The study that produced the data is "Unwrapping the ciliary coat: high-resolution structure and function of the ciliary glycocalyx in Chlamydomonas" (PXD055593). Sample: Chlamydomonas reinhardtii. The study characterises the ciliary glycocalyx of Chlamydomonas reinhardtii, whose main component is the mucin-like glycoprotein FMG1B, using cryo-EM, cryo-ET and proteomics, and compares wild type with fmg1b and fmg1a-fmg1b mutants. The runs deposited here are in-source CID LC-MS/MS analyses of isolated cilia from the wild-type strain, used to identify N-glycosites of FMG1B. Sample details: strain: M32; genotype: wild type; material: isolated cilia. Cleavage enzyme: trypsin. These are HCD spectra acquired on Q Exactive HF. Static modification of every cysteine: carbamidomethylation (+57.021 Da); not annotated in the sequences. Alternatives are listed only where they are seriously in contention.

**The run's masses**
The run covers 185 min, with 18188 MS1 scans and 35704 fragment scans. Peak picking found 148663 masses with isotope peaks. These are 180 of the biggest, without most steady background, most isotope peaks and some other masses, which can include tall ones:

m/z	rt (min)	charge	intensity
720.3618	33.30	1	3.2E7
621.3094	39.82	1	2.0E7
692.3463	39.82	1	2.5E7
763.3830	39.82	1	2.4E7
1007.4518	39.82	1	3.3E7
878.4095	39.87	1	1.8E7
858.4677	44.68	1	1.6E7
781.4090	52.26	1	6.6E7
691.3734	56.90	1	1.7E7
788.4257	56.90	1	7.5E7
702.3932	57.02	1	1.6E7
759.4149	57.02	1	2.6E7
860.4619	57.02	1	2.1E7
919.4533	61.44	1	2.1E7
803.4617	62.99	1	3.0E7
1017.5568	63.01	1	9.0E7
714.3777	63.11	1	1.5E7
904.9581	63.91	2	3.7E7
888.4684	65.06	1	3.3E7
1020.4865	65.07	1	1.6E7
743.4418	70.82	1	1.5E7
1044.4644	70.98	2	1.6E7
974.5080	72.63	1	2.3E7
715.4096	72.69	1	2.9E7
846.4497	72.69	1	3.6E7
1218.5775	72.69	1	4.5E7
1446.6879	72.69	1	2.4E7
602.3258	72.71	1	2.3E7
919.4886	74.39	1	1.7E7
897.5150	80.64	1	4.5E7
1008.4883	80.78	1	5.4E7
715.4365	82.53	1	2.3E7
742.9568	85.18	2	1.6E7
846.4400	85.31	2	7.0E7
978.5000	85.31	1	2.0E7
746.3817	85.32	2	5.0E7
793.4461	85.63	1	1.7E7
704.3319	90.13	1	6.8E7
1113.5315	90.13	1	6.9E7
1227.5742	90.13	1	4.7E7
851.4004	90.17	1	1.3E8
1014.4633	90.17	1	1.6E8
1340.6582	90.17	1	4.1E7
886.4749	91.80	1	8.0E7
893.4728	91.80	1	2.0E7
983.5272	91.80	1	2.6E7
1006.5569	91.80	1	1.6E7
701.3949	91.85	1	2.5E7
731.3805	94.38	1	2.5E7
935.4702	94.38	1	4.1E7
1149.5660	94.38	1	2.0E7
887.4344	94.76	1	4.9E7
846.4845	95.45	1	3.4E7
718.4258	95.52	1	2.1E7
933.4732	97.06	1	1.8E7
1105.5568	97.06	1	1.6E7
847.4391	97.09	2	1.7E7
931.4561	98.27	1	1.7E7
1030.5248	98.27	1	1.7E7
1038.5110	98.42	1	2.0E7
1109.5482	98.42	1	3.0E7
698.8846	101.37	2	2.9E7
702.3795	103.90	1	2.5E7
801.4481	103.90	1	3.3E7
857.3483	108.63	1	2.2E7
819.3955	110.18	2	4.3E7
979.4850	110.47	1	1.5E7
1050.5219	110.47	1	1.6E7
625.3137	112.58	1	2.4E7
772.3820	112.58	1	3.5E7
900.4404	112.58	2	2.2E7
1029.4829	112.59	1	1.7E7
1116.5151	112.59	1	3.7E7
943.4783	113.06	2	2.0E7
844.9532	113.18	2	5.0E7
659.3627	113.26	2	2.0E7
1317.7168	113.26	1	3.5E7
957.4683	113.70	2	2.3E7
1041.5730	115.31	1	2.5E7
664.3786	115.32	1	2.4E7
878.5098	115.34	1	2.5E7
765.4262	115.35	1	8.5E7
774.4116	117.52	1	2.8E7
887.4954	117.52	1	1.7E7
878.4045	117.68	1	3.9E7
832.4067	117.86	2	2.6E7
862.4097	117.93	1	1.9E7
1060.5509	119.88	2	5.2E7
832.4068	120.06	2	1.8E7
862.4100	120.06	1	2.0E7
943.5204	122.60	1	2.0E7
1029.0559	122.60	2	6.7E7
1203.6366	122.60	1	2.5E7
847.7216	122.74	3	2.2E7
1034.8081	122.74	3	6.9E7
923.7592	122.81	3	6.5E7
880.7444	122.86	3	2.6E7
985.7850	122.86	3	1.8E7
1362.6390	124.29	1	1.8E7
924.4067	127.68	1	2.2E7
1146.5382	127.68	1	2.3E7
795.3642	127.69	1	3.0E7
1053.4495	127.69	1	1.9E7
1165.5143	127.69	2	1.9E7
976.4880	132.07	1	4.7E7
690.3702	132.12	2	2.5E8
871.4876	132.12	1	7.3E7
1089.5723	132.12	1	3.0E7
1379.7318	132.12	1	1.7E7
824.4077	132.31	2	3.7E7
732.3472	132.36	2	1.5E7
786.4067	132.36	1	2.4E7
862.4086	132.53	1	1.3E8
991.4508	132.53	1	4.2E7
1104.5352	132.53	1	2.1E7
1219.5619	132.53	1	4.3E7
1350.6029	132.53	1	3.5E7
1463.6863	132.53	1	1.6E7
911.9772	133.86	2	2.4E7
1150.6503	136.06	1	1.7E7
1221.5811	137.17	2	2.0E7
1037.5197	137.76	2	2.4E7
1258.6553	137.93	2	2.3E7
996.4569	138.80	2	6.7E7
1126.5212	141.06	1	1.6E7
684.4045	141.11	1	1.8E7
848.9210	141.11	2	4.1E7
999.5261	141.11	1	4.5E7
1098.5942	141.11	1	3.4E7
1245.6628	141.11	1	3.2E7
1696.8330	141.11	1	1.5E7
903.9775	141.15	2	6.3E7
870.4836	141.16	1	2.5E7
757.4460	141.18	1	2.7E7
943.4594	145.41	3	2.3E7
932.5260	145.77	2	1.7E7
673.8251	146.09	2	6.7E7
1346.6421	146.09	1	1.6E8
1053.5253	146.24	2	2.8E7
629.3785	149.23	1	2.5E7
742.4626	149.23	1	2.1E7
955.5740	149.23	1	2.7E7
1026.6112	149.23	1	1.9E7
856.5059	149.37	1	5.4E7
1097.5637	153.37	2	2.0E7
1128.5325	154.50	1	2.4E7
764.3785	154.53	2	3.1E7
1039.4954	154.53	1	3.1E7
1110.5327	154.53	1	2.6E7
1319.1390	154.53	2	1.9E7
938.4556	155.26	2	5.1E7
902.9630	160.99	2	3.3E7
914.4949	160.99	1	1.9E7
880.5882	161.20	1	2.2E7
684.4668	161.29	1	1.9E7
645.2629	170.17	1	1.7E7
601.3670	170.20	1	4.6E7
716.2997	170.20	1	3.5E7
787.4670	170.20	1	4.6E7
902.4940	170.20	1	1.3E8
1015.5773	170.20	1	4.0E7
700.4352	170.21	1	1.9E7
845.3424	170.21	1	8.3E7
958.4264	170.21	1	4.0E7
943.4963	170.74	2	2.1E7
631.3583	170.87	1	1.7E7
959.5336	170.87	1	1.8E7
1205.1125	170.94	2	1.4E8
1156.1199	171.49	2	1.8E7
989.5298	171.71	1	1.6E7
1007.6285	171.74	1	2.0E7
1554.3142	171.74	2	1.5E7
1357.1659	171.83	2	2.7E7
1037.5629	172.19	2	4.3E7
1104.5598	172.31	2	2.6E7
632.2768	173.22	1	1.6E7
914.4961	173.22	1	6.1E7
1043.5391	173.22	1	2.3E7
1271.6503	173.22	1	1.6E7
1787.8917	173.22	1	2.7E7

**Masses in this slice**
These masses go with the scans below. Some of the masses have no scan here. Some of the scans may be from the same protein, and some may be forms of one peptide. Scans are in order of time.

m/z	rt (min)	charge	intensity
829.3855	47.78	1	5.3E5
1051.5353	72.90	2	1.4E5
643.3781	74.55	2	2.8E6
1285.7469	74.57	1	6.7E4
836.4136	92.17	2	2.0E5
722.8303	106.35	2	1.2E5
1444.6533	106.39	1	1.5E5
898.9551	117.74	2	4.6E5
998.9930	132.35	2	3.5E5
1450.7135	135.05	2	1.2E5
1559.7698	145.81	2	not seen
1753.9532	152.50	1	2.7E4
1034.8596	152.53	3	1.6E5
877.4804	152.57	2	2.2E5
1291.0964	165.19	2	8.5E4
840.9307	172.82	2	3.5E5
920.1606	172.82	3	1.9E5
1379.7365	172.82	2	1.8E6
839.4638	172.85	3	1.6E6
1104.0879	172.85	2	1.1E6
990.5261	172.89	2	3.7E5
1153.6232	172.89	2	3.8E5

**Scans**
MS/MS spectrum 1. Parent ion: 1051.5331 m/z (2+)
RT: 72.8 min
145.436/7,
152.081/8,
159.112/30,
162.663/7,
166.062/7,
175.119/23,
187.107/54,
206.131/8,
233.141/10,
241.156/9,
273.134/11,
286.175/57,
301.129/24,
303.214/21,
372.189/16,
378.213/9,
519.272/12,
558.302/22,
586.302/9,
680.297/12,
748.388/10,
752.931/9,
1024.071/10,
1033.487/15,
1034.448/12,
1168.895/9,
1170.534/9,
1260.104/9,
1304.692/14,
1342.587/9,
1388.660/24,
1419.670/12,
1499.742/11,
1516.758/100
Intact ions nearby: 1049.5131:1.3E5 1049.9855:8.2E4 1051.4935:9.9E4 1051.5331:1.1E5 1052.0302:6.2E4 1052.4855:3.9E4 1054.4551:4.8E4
Peak assignments: 303.214 (y2) | 748.388 (y7) | 1304.692 (y12) | 1516.758 (y14) | 187.107 (b2) | 286.175 (b3) | 586.302 (b5) | 558.302 (y5-H2O) | 1499.742 (y14-NH3) | 159.112 (a2) | 273.134 (int. YH-CO) | 301.129 (int. YH)
Best hit: SVVYHPDESQLVTAGTDRK (good, 90%)

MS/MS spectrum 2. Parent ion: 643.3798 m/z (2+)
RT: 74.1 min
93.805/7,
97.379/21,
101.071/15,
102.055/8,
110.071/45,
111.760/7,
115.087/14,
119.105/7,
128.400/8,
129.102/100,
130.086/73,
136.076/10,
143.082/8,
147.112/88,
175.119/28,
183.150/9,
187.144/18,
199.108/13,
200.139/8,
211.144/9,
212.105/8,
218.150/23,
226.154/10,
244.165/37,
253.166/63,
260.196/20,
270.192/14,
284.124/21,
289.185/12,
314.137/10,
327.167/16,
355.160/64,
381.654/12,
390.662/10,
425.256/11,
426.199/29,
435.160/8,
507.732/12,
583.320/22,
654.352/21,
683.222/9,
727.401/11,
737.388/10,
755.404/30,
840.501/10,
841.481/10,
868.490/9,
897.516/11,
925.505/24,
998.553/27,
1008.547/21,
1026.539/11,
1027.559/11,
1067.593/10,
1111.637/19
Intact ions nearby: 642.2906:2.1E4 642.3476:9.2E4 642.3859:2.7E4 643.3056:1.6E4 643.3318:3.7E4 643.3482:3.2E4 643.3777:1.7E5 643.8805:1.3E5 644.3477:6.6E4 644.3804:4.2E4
Peak assignments: 147.112 (y1) | 260.196 (y2) | 270.192 (b2) | 583.320 (b5) | 654.352 (b6) | 755.404 (b7) | 868.490 (b8) | 925.505 (b9) | 1026.539 (b10) | 129.102 (y1-H2O) | 130.086 (y1-NH3) | 998.553 (y10-H2O) | 253.166 (b2-NH3) | 737.388 (b7-H2O) | 1008.547 (b10-H2O) | 897.516 (a9) | 314.137 (int. PTD)
Best hit: LRPTDATLGTLK (firm, 99%)

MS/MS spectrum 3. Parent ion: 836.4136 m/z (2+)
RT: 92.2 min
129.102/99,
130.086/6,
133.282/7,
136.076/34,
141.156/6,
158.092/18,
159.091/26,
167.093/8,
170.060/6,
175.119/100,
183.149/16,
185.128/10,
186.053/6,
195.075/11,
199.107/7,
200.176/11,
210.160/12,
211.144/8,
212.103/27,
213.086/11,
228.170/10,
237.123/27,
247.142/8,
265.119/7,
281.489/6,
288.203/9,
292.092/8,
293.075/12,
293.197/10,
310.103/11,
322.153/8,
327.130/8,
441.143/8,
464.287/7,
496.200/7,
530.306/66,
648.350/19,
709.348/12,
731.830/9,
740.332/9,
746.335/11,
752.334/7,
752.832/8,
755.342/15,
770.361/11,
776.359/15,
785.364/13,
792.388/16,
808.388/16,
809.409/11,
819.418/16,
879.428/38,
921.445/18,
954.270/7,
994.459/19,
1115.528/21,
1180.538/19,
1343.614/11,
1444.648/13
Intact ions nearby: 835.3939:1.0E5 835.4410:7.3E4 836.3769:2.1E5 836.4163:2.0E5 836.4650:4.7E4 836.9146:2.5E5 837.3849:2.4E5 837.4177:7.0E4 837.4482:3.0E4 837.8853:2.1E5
Peak assignments: 175.119 (y1) | 288.203 (y2) | 530.306 (y5) | 808.388 (y7) | 879.428 (y8) | 994.459 (y9) | 1180.538 (y10) | 1343.614 (y11) | 1444.648 (y12) | 228.170 (b2) | 158.092 (y1-NH3) | 210.160 (b2-H2O) | 211.144 (b2-NH3) | 776.359 (b6-NH3) | 200.176 (a2) | 185.128 (int. AI) | 237.123 (int. TY-CO) | 265.119 (int. TY) | 136.076 (Y immonium) | 159.091 (W immonium)
Best hit: KVTYWDAYDGNAIR (firm, 99%)

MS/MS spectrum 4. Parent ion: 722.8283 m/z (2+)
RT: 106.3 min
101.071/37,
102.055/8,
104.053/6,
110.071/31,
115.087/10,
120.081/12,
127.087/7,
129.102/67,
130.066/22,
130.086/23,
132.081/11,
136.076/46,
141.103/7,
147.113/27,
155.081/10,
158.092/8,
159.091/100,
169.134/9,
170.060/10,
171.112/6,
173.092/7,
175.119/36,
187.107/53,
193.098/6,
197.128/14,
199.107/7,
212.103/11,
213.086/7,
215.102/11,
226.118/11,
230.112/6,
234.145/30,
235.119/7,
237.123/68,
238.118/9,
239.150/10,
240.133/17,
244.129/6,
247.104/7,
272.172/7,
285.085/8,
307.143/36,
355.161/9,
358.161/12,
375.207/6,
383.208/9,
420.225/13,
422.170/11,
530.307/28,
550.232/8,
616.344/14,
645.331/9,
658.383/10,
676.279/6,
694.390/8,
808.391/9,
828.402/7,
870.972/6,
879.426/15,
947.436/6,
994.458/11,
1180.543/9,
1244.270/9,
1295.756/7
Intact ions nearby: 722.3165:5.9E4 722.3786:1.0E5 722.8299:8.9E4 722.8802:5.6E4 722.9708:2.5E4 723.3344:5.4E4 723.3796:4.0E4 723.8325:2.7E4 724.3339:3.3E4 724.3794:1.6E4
Against scan 3, this peptide measures about 227.17 Da lighter. Recurring here: scan 3's y1, y5, y7, y8, y9 and y10.
Peak assignments: 175.119 (y1) | 530.307 (y5) | 645.331 (y6) | 808.391 (y7) | 879.426 (y8) | 994.458 (y9) | 1180.543 (y10) | 158.092 (y1-NH3) | 247.104 (b2-H2O) | 237.123 (a2) | 136.076 (Y immonium) | 159.091 (W immonium)
Best hit: TYWDAYDGNAIR (firm, 99%)

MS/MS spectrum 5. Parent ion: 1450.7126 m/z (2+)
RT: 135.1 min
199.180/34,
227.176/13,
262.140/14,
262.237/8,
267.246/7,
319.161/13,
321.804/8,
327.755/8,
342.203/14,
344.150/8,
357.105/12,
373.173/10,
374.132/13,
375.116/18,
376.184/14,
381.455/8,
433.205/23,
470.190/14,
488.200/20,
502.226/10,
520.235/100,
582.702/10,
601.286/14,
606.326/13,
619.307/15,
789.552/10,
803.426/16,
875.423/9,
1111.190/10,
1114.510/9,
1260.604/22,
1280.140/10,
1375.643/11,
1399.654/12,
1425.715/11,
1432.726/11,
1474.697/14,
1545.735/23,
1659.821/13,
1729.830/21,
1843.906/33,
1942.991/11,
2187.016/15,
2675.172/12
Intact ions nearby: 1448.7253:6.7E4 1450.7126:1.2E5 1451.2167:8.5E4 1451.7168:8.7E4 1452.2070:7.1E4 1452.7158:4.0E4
Peak assignments: 262.140 (y2) | 319.161 (y3) | 376.184 (y4) | 433.205 (y5) | 520.235 (y6) | 619.307 (y7) | 803.426 (y9) | 1260.604 (y13) | 1375.643 (y14) | 1474.697 (y15) | 1545.735 (y16) | 1843.906 (y19) | 1942.991 (y20) | 2187.016 (y22) | 227.176 (b2) | 342.203 (b3) | 601.286 (b6) | 502.226 (y6-H2O) | 199.180 (a2) | 373.173 (int. IDGS) | 375.116 (int. DGSD)
Best hit: IIDGSDLDEVNALAVDRDGEALVSGGGDK (firm, 99%)

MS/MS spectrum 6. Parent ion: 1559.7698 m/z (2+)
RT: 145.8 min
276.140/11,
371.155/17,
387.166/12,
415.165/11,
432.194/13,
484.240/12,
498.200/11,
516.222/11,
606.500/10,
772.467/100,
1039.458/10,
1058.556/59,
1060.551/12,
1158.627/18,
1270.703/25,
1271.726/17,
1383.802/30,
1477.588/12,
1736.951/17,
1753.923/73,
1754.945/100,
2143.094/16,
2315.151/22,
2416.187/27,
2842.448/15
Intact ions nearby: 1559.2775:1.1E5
Peak assignments: 772.467 (y7) | 1058.556 (y11) | 1270.703 (y13) | 1383.802 (y14) | 1753.923 (y18) | 371.155 (int. PTGD) | 484.240 (int. PTGDI)
Best hit: GN[+0.9840]VQM[+15.9949]GVTATCEVPTGDILVGGGDGSLQVLR isolated at M+1 (speculative, 35%); alternatively GNVQM[+15.9949]GVTATCEVPTGDILVGGGDGSLQVLR isolated at M+2 (speculative, 20%); alternatively GNVQ[+0.9840]M[+15.9949]GVTATCEVPTGDILVGGGDGSLQVLR isolated at M+1 (speculative, 5%); alternatively none of these (tentative, 40%)
Deamidation and a 13C precursor both add about 1 Da.

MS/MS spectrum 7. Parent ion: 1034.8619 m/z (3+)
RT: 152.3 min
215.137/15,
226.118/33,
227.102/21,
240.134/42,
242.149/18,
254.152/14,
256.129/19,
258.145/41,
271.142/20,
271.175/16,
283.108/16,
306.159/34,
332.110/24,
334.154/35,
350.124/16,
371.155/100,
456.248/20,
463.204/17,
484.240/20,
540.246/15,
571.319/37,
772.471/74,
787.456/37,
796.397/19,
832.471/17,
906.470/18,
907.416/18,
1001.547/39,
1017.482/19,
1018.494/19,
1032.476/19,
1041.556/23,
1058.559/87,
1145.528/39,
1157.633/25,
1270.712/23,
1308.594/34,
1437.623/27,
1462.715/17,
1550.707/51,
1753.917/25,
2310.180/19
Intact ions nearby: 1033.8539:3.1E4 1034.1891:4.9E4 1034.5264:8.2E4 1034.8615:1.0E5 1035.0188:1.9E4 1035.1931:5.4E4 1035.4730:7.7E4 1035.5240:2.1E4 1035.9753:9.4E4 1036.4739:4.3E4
Peak assignments: 772.471 (y7) | 1001.547 (y10) | 1058.559 (y11) | 1157.633 (y12) | 1270.712 (y13) | 1753.917 (y18) | 271.142 (b3) | 271.175 (y2-NH3) | 240.134 (int. GVT-H2O) | 256.129 (int. PTG) | 258.145 (int. GVT) | 371.155 (int. PTGD) | 484.240 (int. PTGDI)
Best hit: GNVQMGVTATCEVPTGDILVGGGDGSLQVLR isolated at M+2 (tentative, 60%); alternatively none of these (tentative, 40%)

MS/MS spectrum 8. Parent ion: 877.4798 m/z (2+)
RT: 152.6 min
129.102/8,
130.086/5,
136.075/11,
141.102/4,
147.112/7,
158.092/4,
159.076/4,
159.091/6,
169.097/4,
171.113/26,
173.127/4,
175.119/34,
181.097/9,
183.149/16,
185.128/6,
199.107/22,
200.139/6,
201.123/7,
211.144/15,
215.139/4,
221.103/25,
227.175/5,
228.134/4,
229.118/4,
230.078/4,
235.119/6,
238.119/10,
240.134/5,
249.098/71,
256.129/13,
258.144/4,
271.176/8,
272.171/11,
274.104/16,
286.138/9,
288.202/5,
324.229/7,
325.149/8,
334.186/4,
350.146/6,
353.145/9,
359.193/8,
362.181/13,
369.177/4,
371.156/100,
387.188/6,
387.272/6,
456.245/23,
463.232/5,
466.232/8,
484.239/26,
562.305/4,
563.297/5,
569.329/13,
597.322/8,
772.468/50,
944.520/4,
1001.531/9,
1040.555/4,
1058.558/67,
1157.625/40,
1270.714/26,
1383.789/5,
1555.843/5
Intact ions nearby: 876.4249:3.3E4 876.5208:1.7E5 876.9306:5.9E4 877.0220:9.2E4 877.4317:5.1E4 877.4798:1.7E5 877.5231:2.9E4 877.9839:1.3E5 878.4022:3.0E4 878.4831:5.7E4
Peak assignments: 175.119 (y1) | 288.202 (y2) | 387.272 (y3) | 772.468 (y7) | 944.520 (y9) | 1001.531 (y10) | 1058.558 (y11) | 1157.625 (y12) | 1270.714 (y13) | 1383.789 (y14) | 1555.843 (y16) | 199.107 (b2) | 256.129 (b3) | 371.156 (b4) | 484.239 (b5) | 597.322 (b6) | 158.092 (y1-NH3) | 271.176 (y2-NH3) | 1040.555 (y11-H2O) | 181.097 (b2-H2O) | 238.119 (b3-H2O) | 353.145 (b4-H2O) | 466.232 (b5-H2O) | 171.113 (a2) | 228.134 (a3) | 456.245 (a5) | 569.329 (a6) | 159.076 (int. TG) | 173.127 (int. SL-CO) | 201.123 (int. SL) | 227.175 (int. IL) | 229.118 (int. DI) | 230.078 (int. GGD) | 240.134 (int. GSL-H2O) | 258.144 (int. GSL) | 274.104 (int. TGD) | 286.138 (int. GDI) | 387.188 (int. TGDI)
Best hit: PTGDILVGGGDGSLQVLR (firm, 99%)

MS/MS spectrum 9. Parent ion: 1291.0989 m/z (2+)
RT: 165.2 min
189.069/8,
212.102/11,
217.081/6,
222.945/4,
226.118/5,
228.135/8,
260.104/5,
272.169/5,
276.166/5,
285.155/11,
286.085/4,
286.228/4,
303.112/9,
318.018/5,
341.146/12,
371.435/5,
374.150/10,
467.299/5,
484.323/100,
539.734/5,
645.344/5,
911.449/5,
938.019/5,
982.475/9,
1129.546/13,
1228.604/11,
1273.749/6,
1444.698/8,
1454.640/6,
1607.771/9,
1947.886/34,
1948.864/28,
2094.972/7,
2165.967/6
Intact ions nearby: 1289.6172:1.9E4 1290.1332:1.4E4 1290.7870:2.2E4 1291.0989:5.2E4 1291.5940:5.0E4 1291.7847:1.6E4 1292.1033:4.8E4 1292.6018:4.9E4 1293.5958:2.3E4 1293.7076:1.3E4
Peak assignments: 911.449 (y8) | 982.475 (y9) | 1129.546 (y10) | 1228.604 (y11) | 1444.698 (y13) | 1607.771 (y14) | 1947.886 (y17) | 2094.972 (y18) | 2165.967 (y19) | 228.135 (b2) | 285.155 (b3) | 260.104 (int. GMA) | 303.112 (int. NGM) | 341.146 (int. PNE) | 374.150 (int. NGMA)
Best hit: INGMAFPNEYSEVFATCGTGFIR (firm, 99%)

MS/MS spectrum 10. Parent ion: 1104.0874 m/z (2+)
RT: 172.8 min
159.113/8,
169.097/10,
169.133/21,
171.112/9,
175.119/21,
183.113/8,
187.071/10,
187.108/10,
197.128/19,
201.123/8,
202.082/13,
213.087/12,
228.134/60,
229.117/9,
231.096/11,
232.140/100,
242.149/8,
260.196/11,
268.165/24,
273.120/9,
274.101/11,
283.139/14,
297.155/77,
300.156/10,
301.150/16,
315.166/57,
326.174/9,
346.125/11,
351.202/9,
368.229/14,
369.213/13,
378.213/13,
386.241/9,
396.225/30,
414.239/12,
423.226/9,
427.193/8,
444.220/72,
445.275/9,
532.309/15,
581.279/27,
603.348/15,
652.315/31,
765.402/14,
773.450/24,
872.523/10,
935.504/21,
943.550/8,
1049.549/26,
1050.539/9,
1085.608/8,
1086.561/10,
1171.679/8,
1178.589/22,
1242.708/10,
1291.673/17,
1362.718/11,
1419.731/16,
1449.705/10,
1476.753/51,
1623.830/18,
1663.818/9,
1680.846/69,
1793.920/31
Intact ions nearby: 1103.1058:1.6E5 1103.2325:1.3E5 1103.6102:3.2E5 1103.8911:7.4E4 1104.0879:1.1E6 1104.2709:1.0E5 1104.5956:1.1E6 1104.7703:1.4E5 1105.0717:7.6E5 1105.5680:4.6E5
Peak assignments: 175.119 (y1) | 232.140 (y2) | 444.220 (y4) | 581.279 (y5) | 652.315 (y6) | 765.402 (y7) | 935.504 (y9) | 1049.549 (y10) | 1178.589 (y11) | 1291.673 (y12) | 1362.718 (y13) | 1419.731 (y14) | 1476.753 (y15) | 1623.830 (y16) | 1680.846 (y17) | 1793.920 (y18) | 228.134 (b2) | 315.166 (b3) | 414.239 (b4) | 427.193 (y4-NH3) | 1663.818 (y17-NH3) | 297.155 (b3-H2O) | 396.225 (b4-H2O) | 386.241 (a4) | 159.113 (int. SV-CO) | 169.097 (int. SV-H2O) | 171.112 (int. IG) | 187.108 (int. SV) | 202.082 (int. NS) | 213.087 (int. PD) | 242.149 (int. GAI) | 283.139 (int. NSV-H2O) | 301.150 (int. NSV)
Best hit: LNSVIGFGGAIENGLIAHPDGR (firm, 99%)

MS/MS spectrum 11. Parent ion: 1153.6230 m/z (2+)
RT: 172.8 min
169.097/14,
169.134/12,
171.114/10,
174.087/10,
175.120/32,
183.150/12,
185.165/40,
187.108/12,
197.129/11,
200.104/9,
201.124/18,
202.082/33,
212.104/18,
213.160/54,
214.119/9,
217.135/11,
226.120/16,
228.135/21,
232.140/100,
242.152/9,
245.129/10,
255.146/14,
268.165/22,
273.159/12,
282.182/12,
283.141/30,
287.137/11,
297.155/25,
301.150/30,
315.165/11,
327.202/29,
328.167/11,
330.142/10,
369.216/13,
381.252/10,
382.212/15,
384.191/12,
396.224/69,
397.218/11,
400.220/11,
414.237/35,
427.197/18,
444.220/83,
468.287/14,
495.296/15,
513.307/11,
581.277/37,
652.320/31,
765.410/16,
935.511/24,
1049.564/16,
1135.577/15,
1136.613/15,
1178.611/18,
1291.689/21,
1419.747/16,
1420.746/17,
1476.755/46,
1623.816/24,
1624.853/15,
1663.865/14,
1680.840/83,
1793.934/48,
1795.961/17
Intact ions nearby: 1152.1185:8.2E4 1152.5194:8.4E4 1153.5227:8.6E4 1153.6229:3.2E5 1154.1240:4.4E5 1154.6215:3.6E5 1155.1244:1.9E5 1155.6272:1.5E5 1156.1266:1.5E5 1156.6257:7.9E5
Relative to scan 10, this peptide measures about 99.07 Da heavier. Recurring here: scan 10's y10, y11, y12, y14, y15, y16, y17 and y18. Moved by the same mass: scan 10's b2 to 327.202 (b3 here), b3 to 414.237 (b4 here), b4 to 513.307 (b5 here).
Peak assignments: 175.120 (y1) | 232.140 (y2) | 444.220 (y4) | 581.277 (y5) | 652.320 (y6) | 765.410 (y7) | 935.511 (y9) | 1049.564 (y10) | 1178.611 (y11) | 1291.689 (y12) | 1419.747 (y14) | 1476.755 (y15) | 1623.816 (y16) | 1680.840 (y17) | 1793.934 (y18) | 213.160 (b2) | 327.202 (b3) | 414.237 (b4) | 513.307 (b5) | 330.142 (y3-NH3) | 427.197 (y4-NH3) | 396.224 (b4-H2O) | 495.296 (b5-H2O) | 185.165 (a2) | 169.097 (int. SV-H2O) | 171.114 (int. IG) | 174.087 (int. NS-CO) | 187.108 (int. SV) | 202.082 (int. NS) | 228.135 (int. LN) | 242.152 (int. GAI) | 283.141 (int. NSV-H2O) | 297.155 (int. LNS-H2O) | 301.150 (int. NSV) | 315.165 (int. LNS) | 1420.746 (y14 M+1)
Best hit: VLNSVIGFGGAIENGLIAHPDGR (firm, 99%)

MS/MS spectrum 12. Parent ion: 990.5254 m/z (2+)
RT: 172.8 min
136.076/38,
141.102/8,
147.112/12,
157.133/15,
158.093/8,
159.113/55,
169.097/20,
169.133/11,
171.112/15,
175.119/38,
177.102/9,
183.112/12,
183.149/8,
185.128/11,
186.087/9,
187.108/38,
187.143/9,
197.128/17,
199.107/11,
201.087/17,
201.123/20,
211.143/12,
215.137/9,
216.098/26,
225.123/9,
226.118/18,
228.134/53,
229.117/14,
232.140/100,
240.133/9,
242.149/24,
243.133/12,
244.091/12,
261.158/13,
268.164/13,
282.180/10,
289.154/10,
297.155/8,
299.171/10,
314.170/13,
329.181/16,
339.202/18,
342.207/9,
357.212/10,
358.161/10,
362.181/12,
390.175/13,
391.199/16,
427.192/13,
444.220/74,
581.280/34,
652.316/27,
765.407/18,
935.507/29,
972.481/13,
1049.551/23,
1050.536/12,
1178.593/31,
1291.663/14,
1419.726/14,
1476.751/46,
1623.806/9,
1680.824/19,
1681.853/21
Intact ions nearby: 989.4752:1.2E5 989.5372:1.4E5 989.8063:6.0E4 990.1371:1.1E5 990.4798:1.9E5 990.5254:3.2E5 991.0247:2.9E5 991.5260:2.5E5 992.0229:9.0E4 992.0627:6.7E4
Relative to scan 10, this peptide measures about 227.12 Da lighter. Shared peaks include scan 10's y9, y10, y11, y12, y14, y15, y16 and y17.
Peak assignments: 175.119 (y1) | 232.140 (y2) | 444.220 (y4) | 581.280 (y5) | 652.316 (y6) | 765.407 (y7) | 935.507 (y9) | 1049.551 (y10) | 1178.593 (y11) | 1291.663 (y12) | 1419.726 (y14) | 1476.751 (y15) | 1623.806 (y16) | 1680.824 (y17) | 187.108 (b2) | 357.212 (b4) | 158.093 (y1-NH3) | 427.192 (y4-NH3) | 169.097 (b2-H2O) | 282.180 (b3-H2O) | 339.202 (b4-H2O) | 159.113 (a2) | 157.133 (int. AI-CO) | 171.112 (int. IG) | 185.128 (int. AI) | 186.087 (int. GGA) | 215.137 (int. IE-CO) | 216.098 (int. EN-CO) | 225.123 (int. IE-H2O) | 242.149 (int. GAI) | 243.133 (int. IE) | 244.091 (int. EN) | 299.171 (int. GGAI) | 314.170 (int. AIE)
Best hit: SVIGFGGAIENGLIAHPDGR (firm, 99%)

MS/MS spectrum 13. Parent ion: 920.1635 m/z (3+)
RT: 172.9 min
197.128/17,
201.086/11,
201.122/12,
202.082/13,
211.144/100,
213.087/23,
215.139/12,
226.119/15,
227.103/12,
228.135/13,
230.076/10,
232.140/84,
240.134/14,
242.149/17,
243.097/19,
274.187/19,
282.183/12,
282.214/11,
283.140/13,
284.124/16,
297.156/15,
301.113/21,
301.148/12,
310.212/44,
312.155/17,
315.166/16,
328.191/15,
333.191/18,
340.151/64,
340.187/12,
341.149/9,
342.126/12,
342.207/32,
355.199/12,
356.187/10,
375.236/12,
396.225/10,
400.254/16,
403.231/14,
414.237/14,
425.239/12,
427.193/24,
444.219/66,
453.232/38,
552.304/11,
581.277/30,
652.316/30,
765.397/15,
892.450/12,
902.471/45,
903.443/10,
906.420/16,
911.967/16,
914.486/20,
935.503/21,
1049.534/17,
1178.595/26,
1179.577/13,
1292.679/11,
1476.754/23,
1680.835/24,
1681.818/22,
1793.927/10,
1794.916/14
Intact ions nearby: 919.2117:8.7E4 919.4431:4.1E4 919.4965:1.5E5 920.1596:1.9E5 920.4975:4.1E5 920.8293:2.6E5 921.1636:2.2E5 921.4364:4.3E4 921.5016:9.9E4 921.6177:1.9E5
Relative to scan 11, the neutral mass is about 452.24 Da heavier. The peaks in common include that scan's y5, y6, y7, y9, y11, y15, y17 and y18.
Peak assignments: 232.140 (y2) | 444.219 (y4) | 581.277 (y5) | 652.316 (y6) | 765.397 (y7) | 935.503 (y9) | 1049.534 (y10) | 1178.595 (y11) | 1476.754 (y15) | 1680.835 (y17) | 1793.927 (y18) | 243.097 (b2) | 340.151 (b3) | 453.232 (b4) | 552.304 (b5) | 1292.679 (b26++) | 427.193 (y4-NH3) | 312.155 (a3) | 425.239 (a4) | 914.486 (prec-NH3+++) | 202.082 (int. NS) | 211.144 (int. PL) | 213.087 (int. PD) | 227.103 (int. EP) | 228.135 (int. LN) | 242.149 (int. GAI) | 283.140 (int. NSV-H2O) | 297.156 (int. LNS-H2O) | 301.113 (int. ENG) | 301.148 (int. NSV) | 310.212 (int. PLV) | 315.166 (int. LNS) | 340.187 (int. EPL) | 414.237 (int. VLNS) | 1794.916 (y18 M+1)
Best hit: [+42.0106]-AEPLVLNSVIGFGGAIENGLIAHPDGR (firm, 99%)

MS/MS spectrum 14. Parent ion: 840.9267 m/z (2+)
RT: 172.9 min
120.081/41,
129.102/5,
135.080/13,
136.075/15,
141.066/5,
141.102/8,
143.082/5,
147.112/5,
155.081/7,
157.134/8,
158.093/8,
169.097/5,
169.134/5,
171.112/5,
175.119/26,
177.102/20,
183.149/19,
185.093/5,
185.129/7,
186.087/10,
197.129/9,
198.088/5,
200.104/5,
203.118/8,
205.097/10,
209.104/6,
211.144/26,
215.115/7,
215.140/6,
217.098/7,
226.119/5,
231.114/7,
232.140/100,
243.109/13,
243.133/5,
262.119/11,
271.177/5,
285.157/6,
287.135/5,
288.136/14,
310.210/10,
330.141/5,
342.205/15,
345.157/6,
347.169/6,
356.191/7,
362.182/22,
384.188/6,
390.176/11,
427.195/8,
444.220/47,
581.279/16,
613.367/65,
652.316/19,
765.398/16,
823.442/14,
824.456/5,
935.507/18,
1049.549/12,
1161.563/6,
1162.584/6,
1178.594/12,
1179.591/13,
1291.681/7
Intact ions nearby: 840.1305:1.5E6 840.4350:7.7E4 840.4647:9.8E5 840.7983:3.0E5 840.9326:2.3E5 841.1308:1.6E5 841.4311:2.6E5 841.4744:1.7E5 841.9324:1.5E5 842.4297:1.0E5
Against scan 12, the neutral mass is about 299.20 Da lighter. The peaks in common include that scan's y4, y5, y6, y7, y9, y10, y11 and y12.
Peak assignments: 175.119 (y1) | 232.140 (y2) | 347.169 (y3) | 444.220 (y4) | 581.279 (y5) | 652.316 (y6) | 765.398 (y7) | 935.507 (y9) | 1049.549 (y10) | 1178.594 (y11) | 1291.681 (y12) | 205.097 (b2) | 262.119 (b3) | 390.176 (b5) | 158.093 (y1-NH3) | 215.115 (y2-NH3) | 330.141 (y3-NH3) | 427.195 (y4-NH3) | 1161.563 (y11-NH3) | 177.102 (a2) | 362.182 (a5) | 157.134 (int. AI-CO) | 171.112 (int. GL) | 185.129 (int. AI) | 186.087 (int. GGA) | 209.104 (int. AH) | 215.140 (int. IE-CO) | 243.133 (int. IE) | 285.157 (int. NGL) | 120.081 (F immonium) | 1179.591 (y11 M+1)
Best hit: GFGGAIENGLIAHPDGR (firm, 99%)

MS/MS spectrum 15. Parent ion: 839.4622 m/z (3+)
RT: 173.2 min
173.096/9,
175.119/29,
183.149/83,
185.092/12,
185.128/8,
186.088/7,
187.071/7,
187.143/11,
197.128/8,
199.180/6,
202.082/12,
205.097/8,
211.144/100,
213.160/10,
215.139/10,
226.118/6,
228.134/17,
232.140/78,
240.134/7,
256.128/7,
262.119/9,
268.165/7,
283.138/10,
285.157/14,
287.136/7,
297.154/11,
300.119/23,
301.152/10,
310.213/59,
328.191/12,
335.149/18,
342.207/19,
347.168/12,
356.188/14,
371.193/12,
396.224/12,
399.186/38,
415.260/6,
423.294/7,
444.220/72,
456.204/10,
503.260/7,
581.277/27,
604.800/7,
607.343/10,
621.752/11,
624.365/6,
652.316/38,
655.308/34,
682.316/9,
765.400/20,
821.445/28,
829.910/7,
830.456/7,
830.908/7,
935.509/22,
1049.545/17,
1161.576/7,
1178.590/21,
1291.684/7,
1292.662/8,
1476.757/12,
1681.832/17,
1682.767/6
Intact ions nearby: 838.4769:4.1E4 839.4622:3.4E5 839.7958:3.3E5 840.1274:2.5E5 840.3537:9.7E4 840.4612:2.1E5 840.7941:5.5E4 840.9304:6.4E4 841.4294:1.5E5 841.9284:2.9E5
Relative to scan 11, the neutral mass is about 210.13 Da heavier. The peaks in common include that scan's y5, y6, y7, y9, y10, y11, y12 and y15. Shifted by that mass: that scan's b2 to 423.294 (b4 here).
Peak assignments: 175.119 (y1) | 232.140 (y2) | 347.168 (y3) | 444.220 (y4) | 581.277 (y5) | 652.316 (y6) | 765.400 (y7) | 935.509 (y9) | 1049.545 (y10) | 1178.590 (y11) | 1291.684 (y12) | 1476.757 (y15) | 211.144 (b2) | 310.213 (b3) | 423.294 (b4) | 607.343 (b6-NH3) | 183.149 (a2) | 185.128 (int. AI) | 186.088 (int. GGA) | 202.082 (int. NS) | 205.097 (int. GF) | 213.160 (int. LV) | 228.134 (int. LN) | 262.119 (int. GFG) | 283.138 (int. NSV-H2O) | 285.157 (int. NGL) | 301.152 (int. NSV) | 371.193 (int. GAIE)
Best hit: PLVLNSVIGFGGAIENGLIAHPDGR (firm, 99%)

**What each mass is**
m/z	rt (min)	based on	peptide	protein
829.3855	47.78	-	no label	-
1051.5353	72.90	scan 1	SVVYHPDESQLVTAGTDRK	CFAP52
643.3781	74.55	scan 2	LRPTDATLGTLK	CFAP52
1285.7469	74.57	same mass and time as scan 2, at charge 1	LRPTDATLGTLK	CFAP52
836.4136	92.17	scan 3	KVTYWDAYDGNAIR	CFAP52
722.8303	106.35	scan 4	TYWDAYDGNAIR	CFAP52
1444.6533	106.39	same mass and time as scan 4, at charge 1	TYWDAYDGNAIR	CFAP52
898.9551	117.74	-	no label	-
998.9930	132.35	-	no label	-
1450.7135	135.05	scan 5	IIDGSDLDEVNALAVDRDGEALVSGGGDK	CFAP52
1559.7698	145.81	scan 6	GN[+0.9840]VQM[+15.9949]GVTATCEVPTGDILVGGGDGSLQVLR isolated at M+1 (only a guess)	a variant or close relative of CFAP52, if the peptide is right
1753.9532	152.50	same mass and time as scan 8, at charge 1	PTGDILVGGGDGSLQVLR	a variant or close relative of CFAP52
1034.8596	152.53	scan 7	GNVQMGVTATCEVPTGDILVGGGDGSLQVLR isolated at M+2 (uncertain)	a variant or close relative of CFAP52, if the peptide is right
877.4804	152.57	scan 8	PTGDILVGGGDGSLQVLR	a variant or close relative of CFAP52
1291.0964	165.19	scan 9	INGMAFPNEYSEVFATCGTGFIR	CFAP52
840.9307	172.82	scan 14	GFGGAIENGLIAHPDGR	CFAP52
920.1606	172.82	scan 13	[+42.0106]-AEPLVLNSVIGFGGAIENGLIAHPDGR	CFAP52
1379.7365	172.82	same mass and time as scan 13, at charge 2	[+42.0106]-AEPLVLNSVIGFGGAIENGLIAHPDGR	CFAP52
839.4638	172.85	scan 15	PLVLNSVIGFGGAIENGLIAHPDGR	CFAP52
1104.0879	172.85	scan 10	LNSVIGFGGAIENGLIAHPDGR	CFAP52
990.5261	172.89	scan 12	SVIGFGGAIENGLIAHPDGR	CFAP52
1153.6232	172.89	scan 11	VLNSVIGFGGAIENGLIAHPDGR	CFAP52

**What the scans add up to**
- Scans 1, 2, 3, 4, 5, 8, 9, 10, 11, 12, 13, 14 and 15: 13 peptides of Cilia- and flagella-associated protein 52 (CFAP52, A8ILK1) or of its close relatives. Scans 6 and 7 may belong here too.